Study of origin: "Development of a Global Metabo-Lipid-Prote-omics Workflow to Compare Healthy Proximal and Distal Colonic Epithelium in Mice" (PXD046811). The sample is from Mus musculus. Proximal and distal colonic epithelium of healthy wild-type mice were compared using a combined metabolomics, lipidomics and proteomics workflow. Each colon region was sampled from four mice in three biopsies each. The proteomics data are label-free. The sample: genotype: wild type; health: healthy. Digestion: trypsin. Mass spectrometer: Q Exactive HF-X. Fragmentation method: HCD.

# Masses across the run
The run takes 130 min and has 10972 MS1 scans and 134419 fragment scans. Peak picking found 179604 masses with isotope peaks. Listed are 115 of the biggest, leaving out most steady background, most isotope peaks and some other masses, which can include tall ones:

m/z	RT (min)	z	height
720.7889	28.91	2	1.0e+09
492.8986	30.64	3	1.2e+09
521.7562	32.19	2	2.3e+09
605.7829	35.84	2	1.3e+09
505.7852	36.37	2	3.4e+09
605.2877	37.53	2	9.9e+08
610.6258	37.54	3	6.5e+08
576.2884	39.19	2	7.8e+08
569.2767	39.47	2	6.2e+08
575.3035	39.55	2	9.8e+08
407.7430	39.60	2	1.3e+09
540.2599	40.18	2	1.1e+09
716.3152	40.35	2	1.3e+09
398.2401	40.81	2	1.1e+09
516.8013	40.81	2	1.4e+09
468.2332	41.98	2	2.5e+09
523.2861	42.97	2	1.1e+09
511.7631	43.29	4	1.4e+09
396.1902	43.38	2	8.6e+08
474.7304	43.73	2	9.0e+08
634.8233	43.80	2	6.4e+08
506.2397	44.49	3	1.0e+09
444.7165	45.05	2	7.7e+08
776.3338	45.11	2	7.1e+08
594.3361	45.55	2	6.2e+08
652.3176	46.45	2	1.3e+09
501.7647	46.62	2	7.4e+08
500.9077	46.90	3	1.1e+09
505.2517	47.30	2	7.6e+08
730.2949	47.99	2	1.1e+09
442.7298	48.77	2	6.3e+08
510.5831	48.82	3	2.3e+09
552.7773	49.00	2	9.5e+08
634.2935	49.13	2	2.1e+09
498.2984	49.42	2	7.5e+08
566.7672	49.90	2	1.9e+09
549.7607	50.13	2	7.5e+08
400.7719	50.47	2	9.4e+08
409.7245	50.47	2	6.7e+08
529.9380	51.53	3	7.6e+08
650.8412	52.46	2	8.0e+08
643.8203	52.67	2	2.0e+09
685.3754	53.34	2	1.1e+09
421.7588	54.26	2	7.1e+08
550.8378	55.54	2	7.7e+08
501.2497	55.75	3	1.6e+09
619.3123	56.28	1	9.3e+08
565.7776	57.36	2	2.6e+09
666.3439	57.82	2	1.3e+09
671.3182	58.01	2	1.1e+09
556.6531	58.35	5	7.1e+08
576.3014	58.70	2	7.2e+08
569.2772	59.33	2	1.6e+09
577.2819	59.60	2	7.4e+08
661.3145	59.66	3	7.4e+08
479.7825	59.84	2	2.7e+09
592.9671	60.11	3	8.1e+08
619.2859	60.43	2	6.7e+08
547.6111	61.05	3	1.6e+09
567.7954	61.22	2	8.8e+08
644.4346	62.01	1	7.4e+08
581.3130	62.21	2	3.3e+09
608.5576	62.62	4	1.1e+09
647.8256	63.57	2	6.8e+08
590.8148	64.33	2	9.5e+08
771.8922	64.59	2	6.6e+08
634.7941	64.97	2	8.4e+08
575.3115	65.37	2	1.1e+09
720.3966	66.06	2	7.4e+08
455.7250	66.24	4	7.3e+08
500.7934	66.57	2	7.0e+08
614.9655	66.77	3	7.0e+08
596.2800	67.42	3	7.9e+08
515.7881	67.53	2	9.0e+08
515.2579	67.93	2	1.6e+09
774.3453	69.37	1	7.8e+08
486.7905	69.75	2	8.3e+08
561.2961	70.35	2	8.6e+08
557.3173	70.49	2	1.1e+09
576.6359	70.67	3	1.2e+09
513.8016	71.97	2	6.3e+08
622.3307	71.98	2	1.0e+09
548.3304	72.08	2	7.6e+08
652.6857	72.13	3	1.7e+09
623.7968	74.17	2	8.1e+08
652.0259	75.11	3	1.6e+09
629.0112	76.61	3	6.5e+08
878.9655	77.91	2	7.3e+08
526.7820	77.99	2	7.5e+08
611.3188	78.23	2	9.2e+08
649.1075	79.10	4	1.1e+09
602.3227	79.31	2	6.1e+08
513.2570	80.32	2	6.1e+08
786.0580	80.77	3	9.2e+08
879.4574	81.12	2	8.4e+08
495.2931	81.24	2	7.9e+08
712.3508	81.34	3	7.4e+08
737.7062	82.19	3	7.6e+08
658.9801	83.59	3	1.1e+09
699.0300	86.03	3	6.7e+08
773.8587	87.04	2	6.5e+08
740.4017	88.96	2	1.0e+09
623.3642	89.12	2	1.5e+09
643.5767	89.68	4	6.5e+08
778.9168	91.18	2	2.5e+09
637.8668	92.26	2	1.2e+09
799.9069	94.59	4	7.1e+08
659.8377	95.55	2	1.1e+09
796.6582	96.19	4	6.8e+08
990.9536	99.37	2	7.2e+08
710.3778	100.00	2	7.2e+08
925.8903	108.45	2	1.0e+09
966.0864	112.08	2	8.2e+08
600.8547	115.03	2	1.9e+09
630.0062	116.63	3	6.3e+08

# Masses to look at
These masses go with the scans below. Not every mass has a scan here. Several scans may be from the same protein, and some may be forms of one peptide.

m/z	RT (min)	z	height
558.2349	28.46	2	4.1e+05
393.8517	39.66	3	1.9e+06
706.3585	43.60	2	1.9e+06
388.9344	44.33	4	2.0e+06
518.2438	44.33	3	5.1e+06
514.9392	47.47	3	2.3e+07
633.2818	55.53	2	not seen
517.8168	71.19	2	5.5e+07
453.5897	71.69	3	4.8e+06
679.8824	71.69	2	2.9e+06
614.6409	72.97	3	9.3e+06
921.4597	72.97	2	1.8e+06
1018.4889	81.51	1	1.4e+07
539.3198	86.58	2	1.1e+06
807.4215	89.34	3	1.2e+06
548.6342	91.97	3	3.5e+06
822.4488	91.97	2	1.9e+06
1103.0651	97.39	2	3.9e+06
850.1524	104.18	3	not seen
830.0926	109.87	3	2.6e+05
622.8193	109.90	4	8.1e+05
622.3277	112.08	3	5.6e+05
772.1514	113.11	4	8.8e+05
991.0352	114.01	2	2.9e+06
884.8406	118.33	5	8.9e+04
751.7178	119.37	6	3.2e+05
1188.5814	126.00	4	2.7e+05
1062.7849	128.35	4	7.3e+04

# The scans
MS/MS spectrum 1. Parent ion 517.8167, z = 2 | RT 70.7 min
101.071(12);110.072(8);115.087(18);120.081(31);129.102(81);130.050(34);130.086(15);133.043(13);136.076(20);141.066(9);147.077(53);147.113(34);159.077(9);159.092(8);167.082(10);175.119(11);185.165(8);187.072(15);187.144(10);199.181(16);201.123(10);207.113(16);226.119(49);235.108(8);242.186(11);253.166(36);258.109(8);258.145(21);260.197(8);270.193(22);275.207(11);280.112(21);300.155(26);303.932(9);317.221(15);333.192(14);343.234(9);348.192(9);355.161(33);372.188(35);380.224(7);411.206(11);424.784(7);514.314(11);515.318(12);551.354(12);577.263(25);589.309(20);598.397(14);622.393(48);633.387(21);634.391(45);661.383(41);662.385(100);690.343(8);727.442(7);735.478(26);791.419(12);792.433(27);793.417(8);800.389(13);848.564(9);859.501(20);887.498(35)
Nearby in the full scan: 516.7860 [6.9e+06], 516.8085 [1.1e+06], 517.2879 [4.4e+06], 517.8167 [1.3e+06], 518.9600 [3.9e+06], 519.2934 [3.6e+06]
Candidate: ADLIAYLKK
Probability correct: 99%
Runners-up: none
Protein: Cytochrome c, somatic (Cycs, P62897)
Interpreted peaks: 129.10 (y1-H2O) | 130.09 (y1-NH3) | 136.08 (Imm-Y) | 147.11 (y1) | 159.08 (a2) | 187.07 (b2) | 275.21 (y2) | 300.16 (b3) | 424.78 (y7++) | 551.35 (y4) | 622.39 (y5) | 735.48 (y6) | 848.56 (y7)

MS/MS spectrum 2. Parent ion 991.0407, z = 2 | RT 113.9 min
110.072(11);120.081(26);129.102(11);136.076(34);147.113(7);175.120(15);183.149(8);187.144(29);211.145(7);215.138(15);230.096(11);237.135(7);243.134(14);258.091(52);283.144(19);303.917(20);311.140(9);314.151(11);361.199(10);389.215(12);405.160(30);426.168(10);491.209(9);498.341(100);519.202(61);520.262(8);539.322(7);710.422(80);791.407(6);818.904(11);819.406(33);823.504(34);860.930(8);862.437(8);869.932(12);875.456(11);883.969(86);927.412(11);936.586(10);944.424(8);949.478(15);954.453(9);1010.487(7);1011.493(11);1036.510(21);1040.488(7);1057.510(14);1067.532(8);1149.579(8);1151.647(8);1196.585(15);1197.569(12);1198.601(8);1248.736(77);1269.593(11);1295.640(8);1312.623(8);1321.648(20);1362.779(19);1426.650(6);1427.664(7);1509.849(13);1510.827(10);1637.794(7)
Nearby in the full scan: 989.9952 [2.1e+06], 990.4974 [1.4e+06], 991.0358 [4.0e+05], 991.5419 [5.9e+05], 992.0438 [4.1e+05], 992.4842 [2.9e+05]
Candidate: TIPC[Carbamidomethyl]FNPNTLLPDPLLR
Probability correct: 90%
Runners-up: none
Protein: Carbonic anhydrase-related protein (Ca8, P28651)
Interpreted peaks: 120.08 (Imm-F) | 175.12 (y1) | 183.15 (int. IP-CO) | 187.14 (a2) | 211.15 (int. IP) | 215.14 (b2) | 230.10 (int. PC[Carbamidomethyl]-CO) | 258.09 (int. PC[Carbamidomethyl]) | 405.16 (int. PC[Carbamidomethyl]F) | 498.34 (y4) | 519.20 (int. PC[Carbamidomethyl]FN) | 539.32 (int. PNTLL) | 710.42 (y6) | 823.50 (y7) | 875.46 (y15-NH3++) | 883.97 (y15++) | 927.41 (b8-NH3) | 936.59 (y8) | 944.42 (b8) | 1248.74 (y11) | 1362.78 (y12) | 1509.85 (y13)
Apparently also in the isolation window: YFDSFGDLSSASAIMGNAK (2+), giving 147.11 (y1) | 311.14 (b2) | 389.22 (y4) | 426.17 (b3) | 791.41 (y8) | 949.48 (y10) | 1036.51 (y11) | 1321.65 (y14)

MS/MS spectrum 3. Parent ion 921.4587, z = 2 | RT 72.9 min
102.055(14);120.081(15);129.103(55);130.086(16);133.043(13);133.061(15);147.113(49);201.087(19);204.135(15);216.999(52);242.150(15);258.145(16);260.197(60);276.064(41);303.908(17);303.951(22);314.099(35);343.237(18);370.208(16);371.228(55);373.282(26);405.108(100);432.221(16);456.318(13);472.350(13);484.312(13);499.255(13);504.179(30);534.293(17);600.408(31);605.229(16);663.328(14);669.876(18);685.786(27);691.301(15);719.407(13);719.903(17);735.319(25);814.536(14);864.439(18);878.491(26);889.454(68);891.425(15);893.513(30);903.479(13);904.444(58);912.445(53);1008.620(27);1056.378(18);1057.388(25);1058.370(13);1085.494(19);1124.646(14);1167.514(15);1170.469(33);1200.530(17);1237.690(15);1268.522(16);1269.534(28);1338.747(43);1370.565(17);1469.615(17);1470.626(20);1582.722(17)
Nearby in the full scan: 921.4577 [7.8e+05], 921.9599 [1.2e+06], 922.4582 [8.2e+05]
Candidate: DC[Carbamidomethyl]EVTNDGHTIQVILK
Probability correct: 99%
Runners-up: none
Protein: Carbonic anhydrase-related protein (Ca8, P28651)
Interpreted peaks: 102.06 (Imm-E) | 129.10 (y1-H2O) | 130.09 (y1-NH3) | 133.04 (Imm-C(cam)) | 147.11 (y1) | 242.15 (int. IQ) | 260.20 (y2) | 276.06 (b2) | 373.28 (y3) | 405.11 (b3) | 472.35 (y4) | 504.18 (b4) | 600.41 (y5) | 605.23 (b5) | 669.88 (y12++) | 685.79 (b12++) | 719.41 (y13++) | 719.90 (y13++ 13C) | 735.32 (b13++) | 814.54 (y7) | 912.45 (precursor-H2O++) | 1008.62 (y9) | 1237.69 (y11) | 1338.75 (y12) | 1370.57 (b12) | 1582.72 (b14)

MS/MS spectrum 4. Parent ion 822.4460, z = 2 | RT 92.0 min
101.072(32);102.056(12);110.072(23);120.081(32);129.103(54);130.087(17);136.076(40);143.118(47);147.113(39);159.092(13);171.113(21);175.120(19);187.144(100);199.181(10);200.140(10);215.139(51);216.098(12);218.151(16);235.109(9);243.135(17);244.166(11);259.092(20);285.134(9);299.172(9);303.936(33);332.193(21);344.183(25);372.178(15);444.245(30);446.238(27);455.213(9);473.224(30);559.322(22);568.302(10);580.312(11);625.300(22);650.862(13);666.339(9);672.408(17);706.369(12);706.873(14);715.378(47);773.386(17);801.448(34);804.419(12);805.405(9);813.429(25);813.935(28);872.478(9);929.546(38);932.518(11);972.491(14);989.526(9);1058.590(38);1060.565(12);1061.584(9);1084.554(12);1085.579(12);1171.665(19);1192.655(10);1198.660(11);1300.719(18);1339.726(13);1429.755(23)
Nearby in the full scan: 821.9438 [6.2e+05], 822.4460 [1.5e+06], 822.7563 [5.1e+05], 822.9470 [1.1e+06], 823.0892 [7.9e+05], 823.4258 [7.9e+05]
Candidate: TIEELEKELLNGQK
Probability correct: 99%
Runners-up: none
Protein: Glycerol-3-phosphate dehydrogenase 1-like protein (Gpd1l, Q3ULJ0)
Interpreted peaks: 101.07 (Imm-Q) | 102.06 (Imm-E) | 129.10 (y1-H2O) | 130.09 (y1-NH3) | 147.11 (y1) | 187.14 (a2) | 215.14 (b2) | 243.14 (int. IE) | 259.09 (int. EE) | 332.19 (y3) | 344.18 (b3) | 372.18 (int. IEE) | 446.24 (y4) | 455.21 (b4-H2O) | 473.22 (b4) | 559.32 (y5) | 568.30 (b5-H2O) | 650.86 (y11++) | 672.41 (y6) | 706.37 (y12-H2O++) | 706.87 (y12-NH3++) | 715.38 (y12++) | 801.45 (y7) | 813.94 (precursor-NH3++) | 929.55 (y8) | 972.49 (b8) | 1058.59 (y9) | 1085.58 (b9) | 1171.67 (y10) | 1198.66 (b10) | 1300.72 (y11) | 1429.76 (y12)

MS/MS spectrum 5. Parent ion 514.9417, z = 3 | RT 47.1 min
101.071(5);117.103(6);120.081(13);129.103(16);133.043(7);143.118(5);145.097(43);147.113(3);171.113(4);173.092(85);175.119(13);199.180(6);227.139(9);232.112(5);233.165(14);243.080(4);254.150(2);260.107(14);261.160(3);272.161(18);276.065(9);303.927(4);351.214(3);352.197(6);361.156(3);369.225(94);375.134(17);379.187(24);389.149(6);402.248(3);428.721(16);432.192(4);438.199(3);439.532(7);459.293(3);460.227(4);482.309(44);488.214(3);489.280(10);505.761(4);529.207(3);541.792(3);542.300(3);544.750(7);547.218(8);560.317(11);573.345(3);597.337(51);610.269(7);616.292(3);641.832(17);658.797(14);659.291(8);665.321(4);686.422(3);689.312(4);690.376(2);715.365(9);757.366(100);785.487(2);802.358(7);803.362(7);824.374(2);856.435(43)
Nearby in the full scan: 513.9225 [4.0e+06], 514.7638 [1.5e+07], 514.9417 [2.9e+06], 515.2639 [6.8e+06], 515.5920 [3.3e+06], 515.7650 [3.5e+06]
Candidate: LFAEC[Carbamidomethyl]HVINPSKK
Probability correct: 90%
Runners-up: none
Protein: E3 ubiquitin-protein ligase ARIH1 (Arih1, Q9Z1K5)
Interpreted peaks: 120.08 (Imm-F) | 129.10 (y1-H2O) | 133.04 (Imm-C(cam)) | 147.11 (y1) | 233.17 (a2) | 261.16 (b2) | 459.29 (y4) | 541.79 (y9++) | 641.83 (y11++) | 686.42 (y6) | 715.37 (y12++) | 785.49 (y7)
Apparently also in the isolation window: TAVC[Carbamidomethyl]DIPPR (2+), giving 173.09 (b2) | 175.12 (y1) | 272.16 (b3) | 369.23 (y3) | 432.19 (b4) | 482.31 (y4) | 547.22 (b5) | 597.34 (y5) | 757.37 (y6) | 856.44 (y7)

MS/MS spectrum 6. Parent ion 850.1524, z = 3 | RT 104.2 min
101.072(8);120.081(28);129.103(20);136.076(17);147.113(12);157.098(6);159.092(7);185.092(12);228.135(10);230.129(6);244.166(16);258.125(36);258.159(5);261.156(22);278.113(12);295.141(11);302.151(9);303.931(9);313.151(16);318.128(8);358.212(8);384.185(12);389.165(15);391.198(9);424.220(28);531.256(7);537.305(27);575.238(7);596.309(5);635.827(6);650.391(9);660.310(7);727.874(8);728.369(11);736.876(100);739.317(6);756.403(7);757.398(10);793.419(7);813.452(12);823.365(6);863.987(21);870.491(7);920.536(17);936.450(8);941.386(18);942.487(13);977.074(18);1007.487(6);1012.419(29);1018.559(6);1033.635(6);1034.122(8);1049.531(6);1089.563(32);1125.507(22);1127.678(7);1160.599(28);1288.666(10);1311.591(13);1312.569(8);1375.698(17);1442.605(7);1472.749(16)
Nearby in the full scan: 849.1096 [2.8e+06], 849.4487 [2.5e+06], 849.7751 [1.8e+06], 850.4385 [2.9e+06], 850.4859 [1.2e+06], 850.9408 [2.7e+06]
Candidate: ATFYLLIGSANAAKPDLDKVISLK
Probability correct: 90%
Runners-up: none
Protein: Mitochondrial import receptor subunit TOM70 (Tomm70, Q9CZW5)
Interpreted peaks: 120.08 (Imm-F) | 129.10 (y1-H2O) | 136.08 (Imm-Y) | 147.11 (y1) | 302.15 (b3-H2O) | 596.31 (b5) | 863.99 (y17++) | 920.54 (y18++) | 977.07 (y19++) | 1033.64 (y20++) | 1127.68 (y10)
Apparently also in the isolation window: GGLPSQAFEYILYNK (2+), giving 228.14 (b3) | 261.16 (y2) | 424.22 (y3) | 537.31 (y4) | 650.39 (y5) | 813.45 (y6) | 1089.56 (y8) | 1160.60 (y9) | 1288.67 (y10) | 1375.70 (y11) | 1472.75 (y12)

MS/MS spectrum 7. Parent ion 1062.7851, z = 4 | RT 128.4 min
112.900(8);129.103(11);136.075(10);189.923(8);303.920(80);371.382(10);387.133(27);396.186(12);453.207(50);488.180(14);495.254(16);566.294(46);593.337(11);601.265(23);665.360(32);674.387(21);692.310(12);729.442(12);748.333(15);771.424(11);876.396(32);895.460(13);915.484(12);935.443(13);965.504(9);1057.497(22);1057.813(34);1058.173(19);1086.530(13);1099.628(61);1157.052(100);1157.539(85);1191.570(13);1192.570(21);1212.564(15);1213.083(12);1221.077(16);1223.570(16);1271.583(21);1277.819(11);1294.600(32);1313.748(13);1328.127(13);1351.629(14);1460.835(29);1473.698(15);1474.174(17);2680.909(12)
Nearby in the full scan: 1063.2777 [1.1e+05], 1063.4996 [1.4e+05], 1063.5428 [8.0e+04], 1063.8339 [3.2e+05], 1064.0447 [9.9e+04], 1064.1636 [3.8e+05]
Candidate: GLLDKFPLFTAVYQIC[Carbamidomethyl]YEGRPVTQMLSC[Carbamidomethyl]LQSHPEHI
Probability correct: 60%
Runners-up: none
Protein: Glycerol-3-phosphate dehydrogenase 1-like protein (Gpd1l, Q3ULJ0), if the peptide is right
Interpreted peaks: 136.08 (Imm-Y) | 495.25 (y4) | 593.34 (b11-H2O++) | 674.39 (b6) | 1191.57 (y20++) | 1271.58 (y21++) | 1328.13 (y22++) | 1473.70 (y24++)
Apparently also in the isolation window: C[Carbamidomethyl]PETLFQPSFIGMESAGIHETTYNSIMK (3+), giving 387.13 (b3) | 488.18 (b4) | 601.27 (b5) | 748.33 (b6) | 876.40 (b7) | 1223.57 (y10)

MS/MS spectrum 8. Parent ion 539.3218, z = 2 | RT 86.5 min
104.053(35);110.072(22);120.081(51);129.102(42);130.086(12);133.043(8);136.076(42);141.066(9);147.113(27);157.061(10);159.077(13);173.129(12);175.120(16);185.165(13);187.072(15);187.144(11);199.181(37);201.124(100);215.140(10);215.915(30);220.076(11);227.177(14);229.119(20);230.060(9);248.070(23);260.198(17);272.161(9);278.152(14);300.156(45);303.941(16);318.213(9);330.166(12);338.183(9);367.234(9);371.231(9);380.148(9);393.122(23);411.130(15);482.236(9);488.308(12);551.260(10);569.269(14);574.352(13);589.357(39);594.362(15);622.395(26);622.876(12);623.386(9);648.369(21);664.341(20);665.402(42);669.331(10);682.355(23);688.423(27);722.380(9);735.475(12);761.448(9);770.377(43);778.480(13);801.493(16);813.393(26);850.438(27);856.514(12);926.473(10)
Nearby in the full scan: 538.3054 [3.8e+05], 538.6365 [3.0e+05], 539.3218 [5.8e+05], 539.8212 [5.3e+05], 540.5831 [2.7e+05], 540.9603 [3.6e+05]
Compared with scan 1, the neutral mass is about 43.01 Da heavier. The peaks in common include scan 1's b2, b3 and y1. Shifted by that mass: scan 1's y2 to 318.21, y4 to 594.36, y5 to 665.40, y6 to 778.48.
Candidate: ADLIAYLK[Carbamyl]K
Probability correct: 90%
Runners-up: none
Protein: Cytochrome c, somatic (Cycs, P62897)
Interpreted peaks: 129.10 (y1-H2O) | 130.09 (y1-NH3) | 136.08 (Imm-Y) | 147.11 (y1) | 159.08 (a2) | 187.07 (b2) | 272.16 (a3) | 300.16 (b3) | 318.21 (y2) | 594.36 (y4) | 648.37 (y5-NH3) | 665.40 (y5) | 778.48 (y6)

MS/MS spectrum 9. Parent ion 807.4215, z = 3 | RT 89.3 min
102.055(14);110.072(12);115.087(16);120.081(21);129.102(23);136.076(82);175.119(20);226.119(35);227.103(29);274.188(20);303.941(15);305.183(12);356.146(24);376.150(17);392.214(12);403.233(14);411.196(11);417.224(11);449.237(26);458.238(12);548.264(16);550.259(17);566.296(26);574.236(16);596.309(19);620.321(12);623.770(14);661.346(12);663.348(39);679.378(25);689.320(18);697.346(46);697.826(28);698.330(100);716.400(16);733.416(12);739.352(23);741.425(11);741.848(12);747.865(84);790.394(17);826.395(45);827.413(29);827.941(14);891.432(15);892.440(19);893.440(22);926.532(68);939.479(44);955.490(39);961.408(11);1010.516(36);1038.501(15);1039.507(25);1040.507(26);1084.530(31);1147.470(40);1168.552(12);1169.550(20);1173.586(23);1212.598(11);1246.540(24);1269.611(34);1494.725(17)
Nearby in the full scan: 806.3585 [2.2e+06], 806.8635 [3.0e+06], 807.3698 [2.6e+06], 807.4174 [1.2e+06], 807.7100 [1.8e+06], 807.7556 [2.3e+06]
Candidate: SKSVLSGGPLPQGQEFELYEVR
Probability correct: 99%
Runners-up: none
Protein: Carbonic anhydrase-related protein (Ca8, P28651)
Interpreted peaks: 102.06 (Imm-E) | 120.08 (Imm-F) | 136.08 (Imm-Y) | 175.12 (y1) | 274.19 (y2) | 403.23 (y3) | 411.20 (int. PQGQ) | 566.30 (y4) | 679.38 (y5) | 716.40 (b8) | 739.35 (y12-NH3++) | 747.87 (y12++) | 926.53 (b10) | 955.49 (y7) | 1084.53 (y8) | 1212.60 (y9) | 1269.61 (y10) | 1494.73 (y12)
Apparently also in the isolation window: GGEATRMEEGEVYAIETFGSTGK (3+), giving 305.18 (y3) | 392.21 (y4) | 449.24 (y5) | 596.31 (y6) | 826.40 (y8) | 939.48 (y9) | 961.41 (b9) | 1010.52 (y10) | 1147.47 (b11) | 1173.59 (y11) | 1246.54 (b12)

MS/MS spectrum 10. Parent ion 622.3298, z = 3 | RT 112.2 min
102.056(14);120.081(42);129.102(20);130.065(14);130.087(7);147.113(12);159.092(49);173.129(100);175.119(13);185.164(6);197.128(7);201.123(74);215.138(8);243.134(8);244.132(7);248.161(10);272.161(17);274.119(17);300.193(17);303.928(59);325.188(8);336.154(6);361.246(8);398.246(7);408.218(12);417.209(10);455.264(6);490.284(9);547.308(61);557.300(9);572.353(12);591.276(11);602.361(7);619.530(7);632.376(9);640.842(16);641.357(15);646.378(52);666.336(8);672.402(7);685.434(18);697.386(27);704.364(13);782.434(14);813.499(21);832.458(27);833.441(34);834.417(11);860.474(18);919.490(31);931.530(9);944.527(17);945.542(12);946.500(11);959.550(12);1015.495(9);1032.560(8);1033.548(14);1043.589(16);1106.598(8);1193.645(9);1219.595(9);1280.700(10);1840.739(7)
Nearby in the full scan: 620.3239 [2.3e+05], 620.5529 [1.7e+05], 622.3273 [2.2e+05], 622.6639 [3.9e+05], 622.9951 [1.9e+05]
Candidate: DKAFELELSWVGELTK
Probability correct: 99%
Runners-up: none
Protein: Proteasome subunit alpha type-3 (Psma3, O70435)
Interpreted peaks: 102.06 (Imm-E) | 120.08 (Imm-F) | 129.10 (y1-H2O) | 130.09 (y1-NH3) | 147.11 (y1) | 159.09 (Imm-W) | 244.13 (b2) | 248.16 (y2) | 361.25 (y3) | 408.22 (y7-NH3++) | 417.21 (b7++) | 490.28 (y4) | 547.31 (y5) | 591.28 (b5) | 646.38 (y6) | 704.36 (b6) | 832.46 (y7) | 919.49 (y8) | 946.50 (b8) | 1032.56 (y9) | 1219.60 (b10)

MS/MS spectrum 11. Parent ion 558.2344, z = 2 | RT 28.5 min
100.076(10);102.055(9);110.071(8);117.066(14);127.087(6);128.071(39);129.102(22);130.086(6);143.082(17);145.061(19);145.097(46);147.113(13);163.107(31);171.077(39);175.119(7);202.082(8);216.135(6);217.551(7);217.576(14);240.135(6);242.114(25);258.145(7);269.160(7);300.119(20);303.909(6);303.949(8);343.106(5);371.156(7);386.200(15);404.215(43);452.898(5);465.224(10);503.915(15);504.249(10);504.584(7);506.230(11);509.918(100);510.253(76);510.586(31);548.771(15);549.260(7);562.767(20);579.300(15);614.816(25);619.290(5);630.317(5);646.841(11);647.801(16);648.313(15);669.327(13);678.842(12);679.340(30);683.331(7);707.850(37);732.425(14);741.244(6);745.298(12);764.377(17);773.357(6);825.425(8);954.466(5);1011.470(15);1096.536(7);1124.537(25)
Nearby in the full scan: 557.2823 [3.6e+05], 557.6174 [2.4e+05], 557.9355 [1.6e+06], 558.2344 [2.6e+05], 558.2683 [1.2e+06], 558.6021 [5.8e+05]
Candidate: C[Pyro-carbamidomethyl]AQC[Carbamidomethyl]HTVEK
Probability correct: 35%
Runners-up: none
Protein: Cytochrome c, somatic (Cycs, P62897) (or a close relative), if the peptide is right
Interpreted peaks: 102.06 (Imm-E) | 110.07 (Imm-H) | 129.10 (y1-H2O) | 130.09 (y1-NH3) | 147.11 (y1) | 258.15 (y2-H2O) | 343.11 (b3) | 741.24 (b6) | 773.36 (y6)

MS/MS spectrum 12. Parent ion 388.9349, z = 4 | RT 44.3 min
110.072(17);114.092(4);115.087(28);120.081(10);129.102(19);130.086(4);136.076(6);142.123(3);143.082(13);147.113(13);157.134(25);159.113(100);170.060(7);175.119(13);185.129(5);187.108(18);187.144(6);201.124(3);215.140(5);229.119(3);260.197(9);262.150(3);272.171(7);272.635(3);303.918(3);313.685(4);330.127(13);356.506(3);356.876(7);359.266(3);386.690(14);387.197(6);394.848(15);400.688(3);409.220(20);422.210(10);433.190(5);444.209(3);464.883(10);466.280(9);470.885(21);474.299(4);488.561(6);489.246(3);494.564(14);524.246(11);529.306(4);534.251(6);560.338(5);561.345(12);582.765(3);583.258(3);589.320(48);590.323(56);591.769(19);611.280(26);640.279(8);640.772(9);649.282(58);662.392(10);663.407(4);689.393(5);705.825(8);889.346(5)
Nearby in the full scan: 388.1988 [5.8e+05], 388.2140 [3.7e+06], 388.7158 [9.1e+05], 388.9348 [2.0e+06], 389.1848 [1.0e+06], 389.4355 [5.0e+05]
Candidate: AALDDRYHSDFSR
Probability correct: 99%
Runners-up: none
Protein: Scaffold attachment factor B1 (Safb, D3YXK2)
Interpreted peaks: 110.07 (Imm-H) | 115.09 (a2) | 120.08 (Imm-F) | 136.08 (Imm-Y) | 143.08 (b2) | 175.12 (y1) | 262.15 (y2) | 356.51 (y8+++) | 394.85 (y9+++) | 409.22 (y3) | 433.19 (y10+++) | 470.89 (y11+++) | 494.56 (y12+++) | 524.25 (y4) | 534.25 (y8++) | 582.77 (y9-H2O++) | 583.26 (y9-NH3++) | 591.77 (y9++) | 611.28 (y5) | 640.28 (y10-H2O++) | 640.77 (y10-NH3++) | 649.28 (y10++) | 705.83 (y11++)

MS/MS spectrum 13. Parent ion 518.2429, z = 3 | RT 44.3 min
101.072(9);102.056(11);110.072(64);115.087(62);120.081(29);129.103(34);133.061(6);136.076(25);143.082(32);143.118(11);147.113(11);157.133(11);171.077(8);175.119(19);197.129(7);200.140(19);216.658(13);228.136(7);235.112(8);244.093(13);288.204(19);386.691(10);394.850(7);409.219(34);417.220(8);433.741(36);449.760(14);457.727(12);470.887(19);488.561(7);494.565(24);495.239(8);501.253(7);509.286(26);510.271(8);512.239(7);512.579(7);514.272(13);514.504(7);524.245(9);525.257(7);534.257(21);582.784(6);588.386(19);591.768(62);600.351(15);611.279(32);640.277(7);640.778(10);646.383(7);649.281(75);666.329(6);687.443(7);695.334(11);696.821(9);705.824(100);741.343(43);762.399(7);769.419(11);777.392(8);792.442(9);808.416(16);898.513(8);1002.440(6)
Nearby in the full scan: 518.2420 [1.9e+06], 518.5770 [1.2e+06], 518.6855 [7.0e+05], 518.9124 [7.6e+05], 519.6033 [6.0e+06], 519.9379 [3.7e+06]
Same neutral mass as scan 12, in a different charge state and at about the same time. Recurring here: scan 12's y4, y5, y8++, y9++, y10++, y11++, y11+++ and y12+++.
Candidate: AALDDRYHSDFSR
Probability correct: 99%
Runners-up: none
Protein: Scaffold attachment factor B1 (Safb, D3YXK2)
Interpreted peaks: 110.07 (Imm-H) | 115.09 (a2) | 120.08 (Imm-F) | 136.08 (Imm-Y) | 143.08 (b2) | 175.12 (y1) | 409.22 (y3) | 470.89 (y11+++) | 494.57 (y12+++) | 512.24 (precursor-H2O+++) | 512.58 (precursor-H2O+++ 13C) | 524.25 (y4) | 534.26 (y8++) | 591.77 (y9++) | 611.28 (y5) | 640.28 (y10-H2O++) | 640.78 (y10-H2O++ 13C) | 649.28 (y10++) | 696.82 (y11-H2O++) | 705.82 (y11++) | 741.34 (y12++)

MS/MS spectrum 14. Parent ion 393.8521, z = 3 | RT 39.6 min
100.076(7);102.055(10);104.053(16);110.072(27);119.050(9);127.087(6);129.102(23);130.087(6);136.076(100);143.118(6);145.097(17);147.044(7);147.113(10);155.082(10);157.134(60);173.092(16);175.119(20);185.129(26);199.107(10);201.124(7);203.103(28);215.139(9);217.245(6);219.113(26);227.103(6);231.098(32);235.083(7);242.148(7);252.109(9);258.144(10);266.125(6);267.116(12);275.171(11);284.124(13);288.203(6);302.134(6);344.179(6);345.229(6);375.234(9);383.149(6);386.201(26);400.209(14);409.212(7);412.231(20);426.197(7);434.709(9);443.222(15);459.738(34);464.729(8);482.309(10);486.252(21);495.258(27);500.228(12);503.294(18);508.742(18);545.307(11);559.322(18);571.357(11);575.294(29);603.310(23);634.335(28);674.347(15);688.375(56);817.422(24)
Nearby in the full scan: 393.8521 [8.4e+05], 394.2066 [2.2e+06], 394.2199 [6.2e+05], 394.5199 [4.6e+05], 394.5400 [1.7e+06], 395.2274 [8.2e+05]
Candidate: YMNHMQSLR
Probability correct: 99%
Runners-up: none
Protein: E3 ubiquitin-protein ligase ARIH1 (Arih1, Q9Z1K5)
Interpreted peaks: 104.05 (Imm-M) | 110.07 (Imm-H) | 136.08 (Imm-Y) | 175.12 (y1) | 267.12 (a2) | 288.20 (y2) | 375.23 (y3) | 383.15 (int. MNH) | 386.20 (y6++) | 434.71 (y7-NH3++) | 443.22 (y7++) | 500.23 (y8-NH3++) | 503.29 (y4) | 508.74 (y8++) | 634.34 (y5)

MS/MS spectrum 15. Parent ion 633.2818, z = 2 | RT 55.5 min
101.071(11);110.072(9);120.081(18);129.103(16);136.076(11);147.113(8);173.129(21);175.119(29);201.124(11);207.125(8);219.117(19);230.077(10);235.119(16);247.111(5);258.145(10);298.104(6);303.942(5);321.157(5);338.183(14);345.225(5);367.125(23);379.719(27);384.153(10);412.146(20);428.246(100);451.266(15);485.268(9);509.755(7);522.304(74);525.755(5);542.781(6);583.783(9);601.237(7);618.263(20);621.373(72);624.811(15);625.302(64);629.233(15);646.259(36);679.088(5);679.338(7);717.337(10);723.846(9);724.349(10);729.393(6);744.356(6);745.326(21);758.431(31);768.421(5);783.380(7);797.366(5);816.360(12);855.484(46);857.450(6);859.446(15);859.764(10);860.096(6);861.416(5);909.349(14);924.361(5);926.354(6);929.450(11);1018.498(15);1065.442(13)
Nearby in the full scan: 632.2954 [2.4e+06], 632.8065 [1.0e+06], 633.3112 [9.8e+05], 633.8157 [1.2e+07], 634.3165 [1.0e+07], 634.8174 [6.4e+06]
Candidate: TVGVWDC[Carbamidomethyl]DTGR
Probability correct: 90%
Runners-up: none
Protein: WD repeat-containing protein 41 (Wdr41, Q3UDP0)
Interpreted peaks: 173.13 (a2) | 175.12 (y1) | 201.12 (b2) | 258.15 (b3) | 909.35 (y7) | 1065.44 (y9)

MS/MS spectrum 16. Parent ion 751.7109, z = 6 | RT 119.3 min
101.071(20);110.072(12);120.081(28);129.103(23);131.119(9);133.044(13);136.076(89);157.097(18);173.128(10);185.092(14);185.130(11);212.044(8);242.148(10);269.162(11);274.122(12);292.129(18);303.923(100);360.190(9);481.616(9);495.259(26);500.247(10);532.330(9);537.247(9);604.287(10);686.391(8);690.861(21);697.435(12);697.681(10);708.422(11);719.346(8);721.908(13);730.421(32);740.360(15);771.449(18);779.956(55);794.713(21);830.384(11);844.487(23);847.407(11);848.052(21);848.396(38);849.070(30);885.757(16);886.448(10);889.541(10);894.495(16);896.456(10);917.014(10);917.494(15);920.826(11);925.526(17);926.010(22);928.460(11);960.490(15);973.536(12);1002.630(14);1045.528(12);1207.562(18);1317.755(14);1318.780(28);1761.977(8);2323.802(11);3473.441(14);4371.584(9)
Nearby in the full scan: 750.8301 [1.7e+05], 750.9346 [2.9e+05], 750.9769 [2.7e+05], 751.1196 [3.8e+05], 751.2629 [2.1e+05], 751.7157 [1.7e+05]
Candidate: QKGLLDKFPLFTAVYQ[Deamidated]IC[Carbamidomethyl]YEGRPVTQMLSC[Carbamidomethyl]LQSHPEHI
Probability correct: 55%
Runners-up: QKGLLDKFPLFTAVYQIC[Carbamidomethyl]YEGRPVTQMLSC[Carbamidomethyl]LQSHPEHI with an M+1 precursor - 30%
Deamidation and a 13C precursor both add about 1 Da.
Protein: Glycerol-3-phosphate dehydrogenase 1-like protein (Gpd1l, Q3ULJ0)
Interpreted peaks for the first candidate: 101.07 (a1) | 110.07 (Imm-H) | 120.08 (Imm-F) | 133.04 (Imm-C(cam)) | 136.08 (Imm-Y) | 269.16 (y2) | 274.12 (int. IC[Carbamidomethyl]) | 495.26 (y4) | 604.29 (y10++) | 686.39 (b12-NH3++) | 719.35 (y6) | 721.91 (b13-NH3++) | 730.42 (b13++) | 740.36 (y19+++) | 771.45 (b14-NH3++) | 779.96 (b14++) | 794.71 (y20+++) | 830.38 (y7-NH3) | 847.41 (y7) | 848.05 (y21+++) | 885.76 (y22+++) | 917.01 (b16-H2O++) | 917.49 (b16-NH3++) | 926.01 (b16++) | 960.49 (y8) | 973.54 (b17-H2O++) | 1045.53 (y18++) | 1207.56 (y10)

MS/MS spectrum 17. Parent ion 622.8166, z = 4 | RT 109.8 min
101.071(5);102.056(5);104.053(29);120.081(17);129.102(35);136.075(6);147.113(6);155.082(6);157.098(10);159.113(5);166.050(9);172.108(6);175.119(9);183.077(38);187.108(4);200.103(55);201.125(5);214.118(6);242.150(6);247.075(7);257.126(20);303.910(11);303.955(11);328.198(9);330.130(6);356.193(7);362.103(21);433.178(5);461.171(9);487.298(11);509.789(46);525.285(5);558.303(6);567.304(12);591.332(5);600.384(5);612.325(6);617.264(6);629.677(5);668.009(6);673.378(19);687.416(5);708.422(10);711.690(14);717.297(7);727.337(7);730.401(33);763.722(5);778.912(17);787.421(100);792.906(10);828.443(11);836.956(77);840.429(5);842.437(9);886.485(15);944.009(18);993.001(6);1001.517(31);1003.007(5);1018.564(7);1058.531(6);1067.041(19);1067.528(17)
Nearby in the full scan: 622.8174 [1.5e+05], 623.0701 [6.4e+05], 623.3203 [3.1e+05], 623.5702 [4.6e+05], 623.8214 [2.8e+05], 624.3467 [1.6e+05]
Candidate: AQGVMDDVVNNVIDHIRPGPWR
Probability correct: 99%
Runners-up: none
Protein: StAR-related lipid transfer protein 4 (Stard4, Q99JV5)
Interpreted peaks: 101.07 (Imm-Q) | 104.05 (Imm-M) | 129.10 (int. GV-CO) | 155.08 (int. PG) | 157.10 (int. GV) | 172.11 (a2) | 175.12 (y1) | 183.08 (b2-NH3) | 200.10 (b2) | 214.12 (int. VN) | 247.08 (int. MD) | 257.13 (b3) | 328.20 (a4) | 330.13 (int. DDV) | 356.19 (b4) | 362.10 (int. MDD) | 461.17 (int. VMDD) | 509.79 (y8++) | 525.29 (y13+++) | 558.30 (y14+++) | 567.30 (y9++) | 591.33 (y15+++) | 612.33 (y5) | 629.68 (y16+++) | 668.01 (y17+++) | 673.38 (y11++) | 711.69 (y18+++) | 717.30 (b7) | 730.40 (y12++) | 763.72 (y20+++) | 778.91 (y13-NH3++) | 787.42 (y13++) | 828.44 (y14-NH3++) | 836.96 (y14++) | 886.49 (y15++) | 944.01 (y16++) | 993.00 (y17-NH3++) | 1001.52 (y17++) | 1018.56 (y8) | 1058.53 (y18-NH3++) | 1067.04 (y18++)

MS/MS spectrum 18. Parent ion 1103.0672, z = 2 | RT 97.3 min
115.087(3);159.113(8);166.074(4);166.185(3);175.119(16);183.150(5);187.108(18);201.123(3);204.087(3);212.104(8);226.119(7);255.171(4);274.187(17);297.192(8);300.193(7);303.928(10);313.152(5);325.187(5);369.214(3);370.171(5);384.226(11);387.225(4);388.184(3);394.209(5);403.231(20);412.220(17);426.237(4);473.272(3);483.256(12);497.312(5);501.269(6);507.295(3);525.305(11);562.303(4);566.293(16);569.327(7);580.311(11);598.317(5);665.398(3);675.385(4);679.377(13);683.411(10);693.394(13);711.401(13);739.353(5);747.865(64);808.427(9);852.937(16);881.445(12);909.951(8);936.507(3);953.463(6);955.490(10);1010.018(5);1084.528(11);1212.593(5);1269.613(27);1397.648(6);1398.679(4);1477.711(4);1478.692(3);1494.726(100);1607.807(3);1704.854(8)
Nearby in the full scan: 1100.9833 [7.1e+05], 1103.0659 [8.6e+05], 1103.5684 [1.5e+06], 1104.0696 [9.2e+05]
Relative to scan 9, the neutral mass is about 215.12 Da lighter. The peaks in common include that scan's y4, y5, y7, y8, y9, y10, y12 and y12++. Moved by the same mass: scan 9's b8 to 501.27 (b6 here), b10 to 711.40 (b8 here).
Candidate: SVLSGGPLPQGQEFELYEVR
Probability correct: 99%
Runners-up: none
Protein: Carbonic anhydrase-related protein (Ca8, P28651)
Interpreted peaks: 159.11 (a2) | 175.12 (y1) | 187.11 (b2) | 201.12 (int. LS) | 212.10 (int. GGP) | 226.12 (int. PQ) | 274.19 (y2) | 300.19 (b3) | 325.19 (int. GGPL) | 369.21 (b4-H2O) | 387.23 (b4) | 403.23 (y3) | 426.24 (b5-H2O) | 473.27 (a6) | 483.26 (b6-H2O) | 501.27 (b6) | 566.29 (y4) | 580.31 (b7-H2O) | 598.32 (b7) | 679.38 (y5) | 683.41 (a8) | 693.39 (b8-H2O) | 711.40 (b8) | 739.35 (y12-NH3++) | 747.87 (y12++) | 808.43 (y6) | 852.94 (y14++) | 881.45 (y15++) | 909.95 (y16++) | 936.51 (b10) | 953.46 (y17++) | 955.49 (y7) | 1010.02 (y18++) | 1084.53 (y8) | 1212.59 (y9) | 1269.61 (y10) | 1477.71 (y12-NH3) | 1494.73 (y12) | 1607.81 (y13) | 1704.85 (y14)

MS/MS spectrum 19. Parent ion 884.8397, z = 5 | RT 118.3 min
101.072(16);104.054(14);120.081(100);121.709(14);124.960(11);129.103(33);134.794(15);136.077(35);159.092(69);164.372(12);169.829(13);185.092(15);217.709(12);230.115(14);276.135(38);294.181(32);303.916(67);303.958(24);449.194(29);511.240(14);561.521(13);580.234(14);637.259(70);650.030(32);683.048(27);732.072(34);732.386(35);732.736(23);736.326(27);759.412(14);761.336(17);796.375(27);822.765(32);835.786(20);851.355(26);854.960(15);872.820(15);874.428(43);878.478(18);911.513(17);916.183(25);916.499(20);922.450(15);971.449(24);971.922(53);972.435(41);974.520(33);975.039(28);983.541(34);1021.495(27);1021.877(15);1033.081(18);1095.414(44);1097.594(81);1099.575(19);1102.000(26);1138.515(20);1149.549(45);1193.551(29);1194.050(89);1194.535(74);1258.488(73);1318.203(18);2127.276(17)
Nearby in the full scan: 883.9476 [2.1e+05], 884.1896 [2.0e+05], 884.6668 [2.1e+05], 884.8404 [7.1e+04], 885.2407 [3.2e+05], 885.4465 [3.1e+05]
Candidate: KTQLEHILLRPDTYIGSVEPLTQLMWVYDEDVGMNC[Carbamidomethyl]R
Probability correct: 90%
Runners-up: none
Protein: DNA topoisomerase 2-beta (Top2b, Q64511)
Interpreted peaks: 101.07 (Imm-Q) | 104.05 (Imm-M) | 136.08 (Imm-Y) | 159.09 (Imm-W) | 449.19 (y3) | 580.23 (y4) | 637.26 (y5) | 732.07 (b19+++) | 736.33 (y6) | 835.79 (b22+++) | 851.36 (y7) | 854.96 (b14++) | 878.48 (b23+++) | 911.51 (b15++) | 916.18 (b24+++) | 974.52 (b17-H2O++) | 975.04 (b17-NH3++) | 983.54 (b17++) | 1021.88 (b26+++) | 1033.08 (b18++) | 1095.41 (y9) | 1097.59 (b19++) | 1258.49 (y10)

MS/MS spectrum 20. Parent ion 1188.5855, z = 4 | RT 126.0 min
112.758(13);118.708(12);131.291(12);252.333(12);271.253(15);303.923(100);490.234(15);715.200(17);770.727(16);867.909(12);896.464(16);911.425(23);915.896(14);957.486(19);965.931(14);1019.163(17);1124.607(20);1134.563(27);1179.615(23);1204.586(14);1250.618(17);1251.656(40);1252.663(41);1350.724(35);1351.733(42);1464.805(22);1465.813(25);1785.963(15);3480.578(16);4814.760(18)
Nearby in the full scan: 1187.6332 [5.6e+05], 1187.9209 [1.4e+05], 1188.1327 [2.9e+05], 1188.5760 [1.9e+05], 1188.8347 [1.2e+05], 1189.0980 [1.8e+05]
Candidate: no confident match

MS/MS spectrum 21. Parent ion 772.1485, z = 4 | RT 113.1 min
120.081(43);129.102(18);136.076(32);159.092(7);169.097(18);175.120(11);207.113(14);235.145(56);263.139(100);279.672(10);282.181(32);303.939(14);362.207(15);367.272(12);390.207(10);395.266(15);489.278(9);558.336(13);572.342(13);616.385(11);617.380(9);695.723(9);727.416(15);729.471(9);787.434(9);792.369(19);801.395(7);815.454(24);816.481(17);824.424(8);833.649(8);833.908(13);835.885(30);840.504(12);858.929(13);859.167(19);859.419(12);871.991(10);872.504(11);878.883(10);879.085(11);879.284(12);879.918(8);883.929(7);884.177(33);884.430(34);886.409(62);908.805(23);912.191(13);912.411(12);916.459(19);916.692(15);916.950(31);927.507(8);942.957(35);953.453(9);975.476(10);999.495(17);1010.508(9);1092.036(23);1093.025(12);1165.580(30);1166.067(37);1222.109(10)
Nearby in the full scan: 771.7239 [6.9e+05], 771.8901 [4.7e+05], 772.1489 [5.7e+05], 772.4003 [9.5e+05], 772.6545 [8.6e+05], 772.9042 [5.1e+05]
Candidate: VYVPALIFGQLLTSSNYDDDEKKVTGGR
Probability correct: 90%
Runners-up: none
Protein: DNA topoisomerase 2-beta (Top2b, Q64511)
Interpreted peaks: 120.08 (Imm-F) | 136.08 (Imm-Y) | 169.10 (int. PA) | 175.12 (y1) | 235.15 (a2) | 263.14 (b2) | 282.18 (int. PAL) | 362.21 (b3) | 390.21 (y4) | 395.27 (int. PALI) | 489.28 (y5) | 617.38 (y6) | 792.37 (y14++) | 835.89 (y15++) | 886.41 (y16++) | 908.81 (y25+++) | 942.96 (y17++) | 999.50 (y18++) | 1092.04 (y20++) | 1222.11 (y22++)

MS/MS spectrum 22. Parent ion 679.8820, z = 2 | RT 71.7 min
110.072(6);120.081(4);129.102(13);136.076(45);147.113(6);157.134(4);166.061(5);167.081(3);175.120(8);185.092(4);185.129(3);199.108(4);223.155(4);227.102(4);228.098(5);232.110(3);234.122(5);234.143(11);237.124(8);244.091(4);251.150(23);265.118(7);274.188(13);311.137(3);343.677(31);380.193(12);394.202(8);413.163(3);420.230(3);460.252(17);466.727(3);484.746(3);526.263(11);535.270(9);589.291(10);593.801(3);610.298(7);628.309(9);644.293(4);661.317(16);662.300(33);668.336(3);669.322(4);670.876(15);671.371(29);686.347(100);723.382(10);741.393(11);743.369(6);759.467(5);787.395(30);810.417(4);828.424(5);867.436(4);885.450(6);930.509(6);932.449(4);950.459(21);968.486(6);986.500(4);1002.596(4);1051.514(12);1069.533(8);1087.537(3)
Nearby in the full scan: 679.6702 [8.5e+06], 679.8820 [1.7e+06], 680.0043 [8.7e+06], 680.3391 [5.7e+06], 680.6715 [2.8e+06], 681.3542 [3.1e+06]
Candidate: QDLDKGLELISK
Probability correct: 90%
Runners-up: none
Protein: Mitochondrial import receptor subunit TOM70 (Tomm70, Q9CZW5)
Interpreted peaks: 129.10 (y1-H2O) | 147.11 (y1) | 234.14 (y2) | 244.09 (b2) | 670.88 (precursor-H2O++) | 671.37 (precursor-NH3++) | 759.47 (y7) | 1002.60 (y9)
Apparently also in the isolation window: LHEFTISGTTYTPEGEVR (3+), giving 175.12 (y1) | 251.15 (b2) | 274.19 (y2) | 380.19 (b3) | 460.25 (y4) | 589.29 (y5) | 628.31 (b5) | 686.35 (y6) | 741.39 (b6) | 787.40 (y7) | 828.42 (b7) | 885.45 (b8) | 950.46 (y8) | 986.50 (b9) | 1087.54 (b10)

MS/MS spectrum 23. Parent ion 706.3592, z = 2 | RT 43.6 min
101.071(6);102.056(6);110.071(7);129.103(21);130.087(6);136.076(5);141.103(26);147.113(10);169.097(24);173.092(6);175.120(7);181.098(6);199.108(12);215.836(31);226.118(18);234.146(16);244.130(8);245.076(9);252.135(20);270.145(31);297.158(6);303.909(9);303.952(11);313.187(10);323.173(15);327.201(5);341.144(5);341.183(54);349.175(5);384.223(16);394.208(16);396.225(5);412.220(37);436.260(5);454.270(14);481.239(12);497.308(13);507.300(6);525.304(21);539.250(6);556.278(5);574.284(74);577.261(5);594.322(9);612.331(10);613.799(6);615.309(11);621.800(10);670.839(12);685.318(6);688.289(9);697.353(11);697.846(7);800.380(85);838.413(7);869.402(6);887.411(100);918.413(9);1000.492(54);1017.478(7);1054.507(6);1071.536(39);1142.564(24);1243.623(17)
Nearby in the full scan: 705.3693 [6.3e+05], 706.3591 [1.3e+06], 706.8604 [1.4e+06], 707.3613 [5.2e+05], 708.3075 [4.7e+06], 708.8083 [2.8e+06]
Candidate: APTAALSPEPQDSK
Probability correct: 99%
Runners-up: none
Protein: Scaffold attachment factor B1 (Safb, D3YXK2) (or a close relative)
Interpreted peaks: 101.07 (Imm-Q) | 102.06 (Imm-E) | 129.10 (y1-H2O) | 130.09 (y1-NH3) | 141.10 (a2) | 147.11 (y1) | 169.10 (b2) | 173.09 (int. TA) | 181.10 (int. PT-H2O) | 199.11 (int. PT) | 226.12 (int. PQ) | 234.15 (y2) | 244.13 (int. TAA) | 252.14 (b3-H2O) | 270.15 (b3) | 313.19 (a4) | 323.17 (b4-H2O) | 341.14 (int. PQD) | 341.18 (b4) | 349.18 (y3) | 384.22 (a5) | 394.21 (b5-H2O) | 412.22 (b5) | 454.27 (int. PTAAL) | 497.31 (a6) | 525.30 (b6) | 556.28 (y5-H2O) | 574.28 (y5) | 594.32 (b7-H2O) | 612.33 (b7) | 613.80 (y12-NH3++) | 670.84 (y13++) | 685.32 (y6-H2O) | 697.35 (precursor-H2O++) | 697.85 (precursor-NH3++) | 800.38 (y7) | 869.40 (y8-H2O) | 887.41 (y8) | 1000.49 (y9) | 1054.51 (y10-NH3) | 1071.54 (y10) | 1142.56 (y11) | 1243.62 (y12)

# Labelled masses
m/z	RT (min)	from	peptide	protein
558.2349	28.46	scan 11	C[Pyro-carbamidomethyl]AQC[Carbamidomethyl]HTVEK (only a guess)	Cycs (or a close relative), if the peptide is right
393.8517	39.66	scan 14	YMNHMQSLR	Arih1
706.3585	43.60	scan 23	APTAALSPEPQDSK	Safb (or a close relative)
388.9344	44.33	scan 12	AALDDRYHSDFSR	Safb
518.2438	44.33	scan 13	AALDDRYHSDFSR	Safb
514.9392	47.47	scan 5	LFAEC[Carbamidomethyl]HVINPSKK	Arih1
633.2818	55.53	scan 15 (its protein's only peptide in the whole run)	TVGVWDC[Carbamidomethyl]DTGR	Wdr41 (rests on one peptide)
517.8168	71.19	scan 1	ADLIAYLKK	Cycs
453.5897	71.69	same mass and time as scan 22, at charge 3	QDLDKGLELISK	Tomm70
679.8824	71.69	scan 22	QDLDKGLELISK	Tomm70
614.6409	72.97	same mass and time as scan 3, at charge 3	DC[Carbamidomethyl]EVTNDGHTIQVILK	Ca8
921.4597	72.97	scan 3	DC[Carbamidomethyl]EVTNDGHTIQVILK	Ca8
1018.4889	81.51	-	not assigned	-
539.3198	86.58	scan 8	ADLIAYLK[Carbamyl]K	Cycs
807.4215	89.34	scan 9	SKSVLSGGPLPQGQEFELYEVR	Ca8
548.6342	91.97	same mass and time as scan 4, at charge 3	TIEELEKELLNGQK	Gpd1l
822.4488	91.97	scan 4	TIEELEKELLNGQK	Gpd1l
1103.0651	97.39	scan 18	SVLSGGPLPQGQEFELYEVR	Ca8
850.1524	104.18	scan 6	ATFYLLIGSANAAKPDLDKVISLK	Tomm70
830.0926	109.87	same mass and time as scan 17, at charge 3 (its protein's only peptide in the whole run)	AQGVMDDVVNNVIDHIRPGPWR	Stard4 (rests on one peptide)
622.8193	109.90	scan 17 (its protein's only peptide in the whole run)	AQGVMDDVVNNVIDHIRPGPWR	Stard4 (rests on one peptide)
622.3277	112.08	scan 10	DKAFELELSWVGELTK	Psma3
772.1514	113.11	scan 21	VYVPALIFGQLLTSSNYDDDEKKVTGGR	Top2b
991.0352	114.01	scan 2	TIPC[Carbamidomethyl]FNPNTLLPDPLLR	Ca8
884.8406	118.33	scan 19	KTQLEHILLRPDTYIGSVEPLTQLMWVYDEDVGMNC[Carbamidomethyl]R	Top2b
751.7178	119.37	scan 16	QKGLLDKFPLFTAVYQ[Deamidated]IC[Carbamidomethyl]YEGRPVTQMLSC[Carbamidomethyl]LQSHPEHI (uncertain)	Gpd1l
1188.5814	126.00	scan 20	not assigned	-
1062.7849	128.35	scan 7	GLLDKFPLFTAVYQIC[Carbamidomethyl]YEGRPVTQMLSC[Carbamidomethyl]LQSHPEHI (uncertain)	Gpd1l, if the peptide is right

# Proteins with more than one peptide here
- Scans 2, 3, 9 and 18: 4 peptides of Carbonic anhydrase-related protein (Ca8, P28651). These scans cover residues 80-117 and 198-214 of its 291 residues.
- Scans 4 and 16: 2 peptides of Glycerol-3-phosphate dehydrogenase 1-like protein (Gpd1l, Q3ULJ0). These scans cover residues 285-298 and 314-351 of its 351 residues. Scan 7 may belong here too.
- Scans 5 and 14: 2 peptides of E3 ubiquitin-protein ligase ARIH1 (Arih1, Q9Z1K5). These scans cover residues 155-167 and 419-427 of its 555 residues.
- Scans 6 and 22: 2 peptides of Mitochondrial import receptor subunit TOM70 (Tomm70, Q9CZW5). These scans cover residues 339-362 and 528-539 of its 611 residues.
- Scans 12, 13 and 23: 2 peptides of Scaffold attachment factor B1 (Safb, D3YXK2). These scans cover residues 360-373 and 752-764 of its 937 residues. 1 of the peptides could also come from a close relative.
- Scans 19 and 21: 2 peptides of DNA topoisomerase 2-beta (Top2b, Q64511). These scans cover residues 46-82 and 144-171 of its 1612 residues.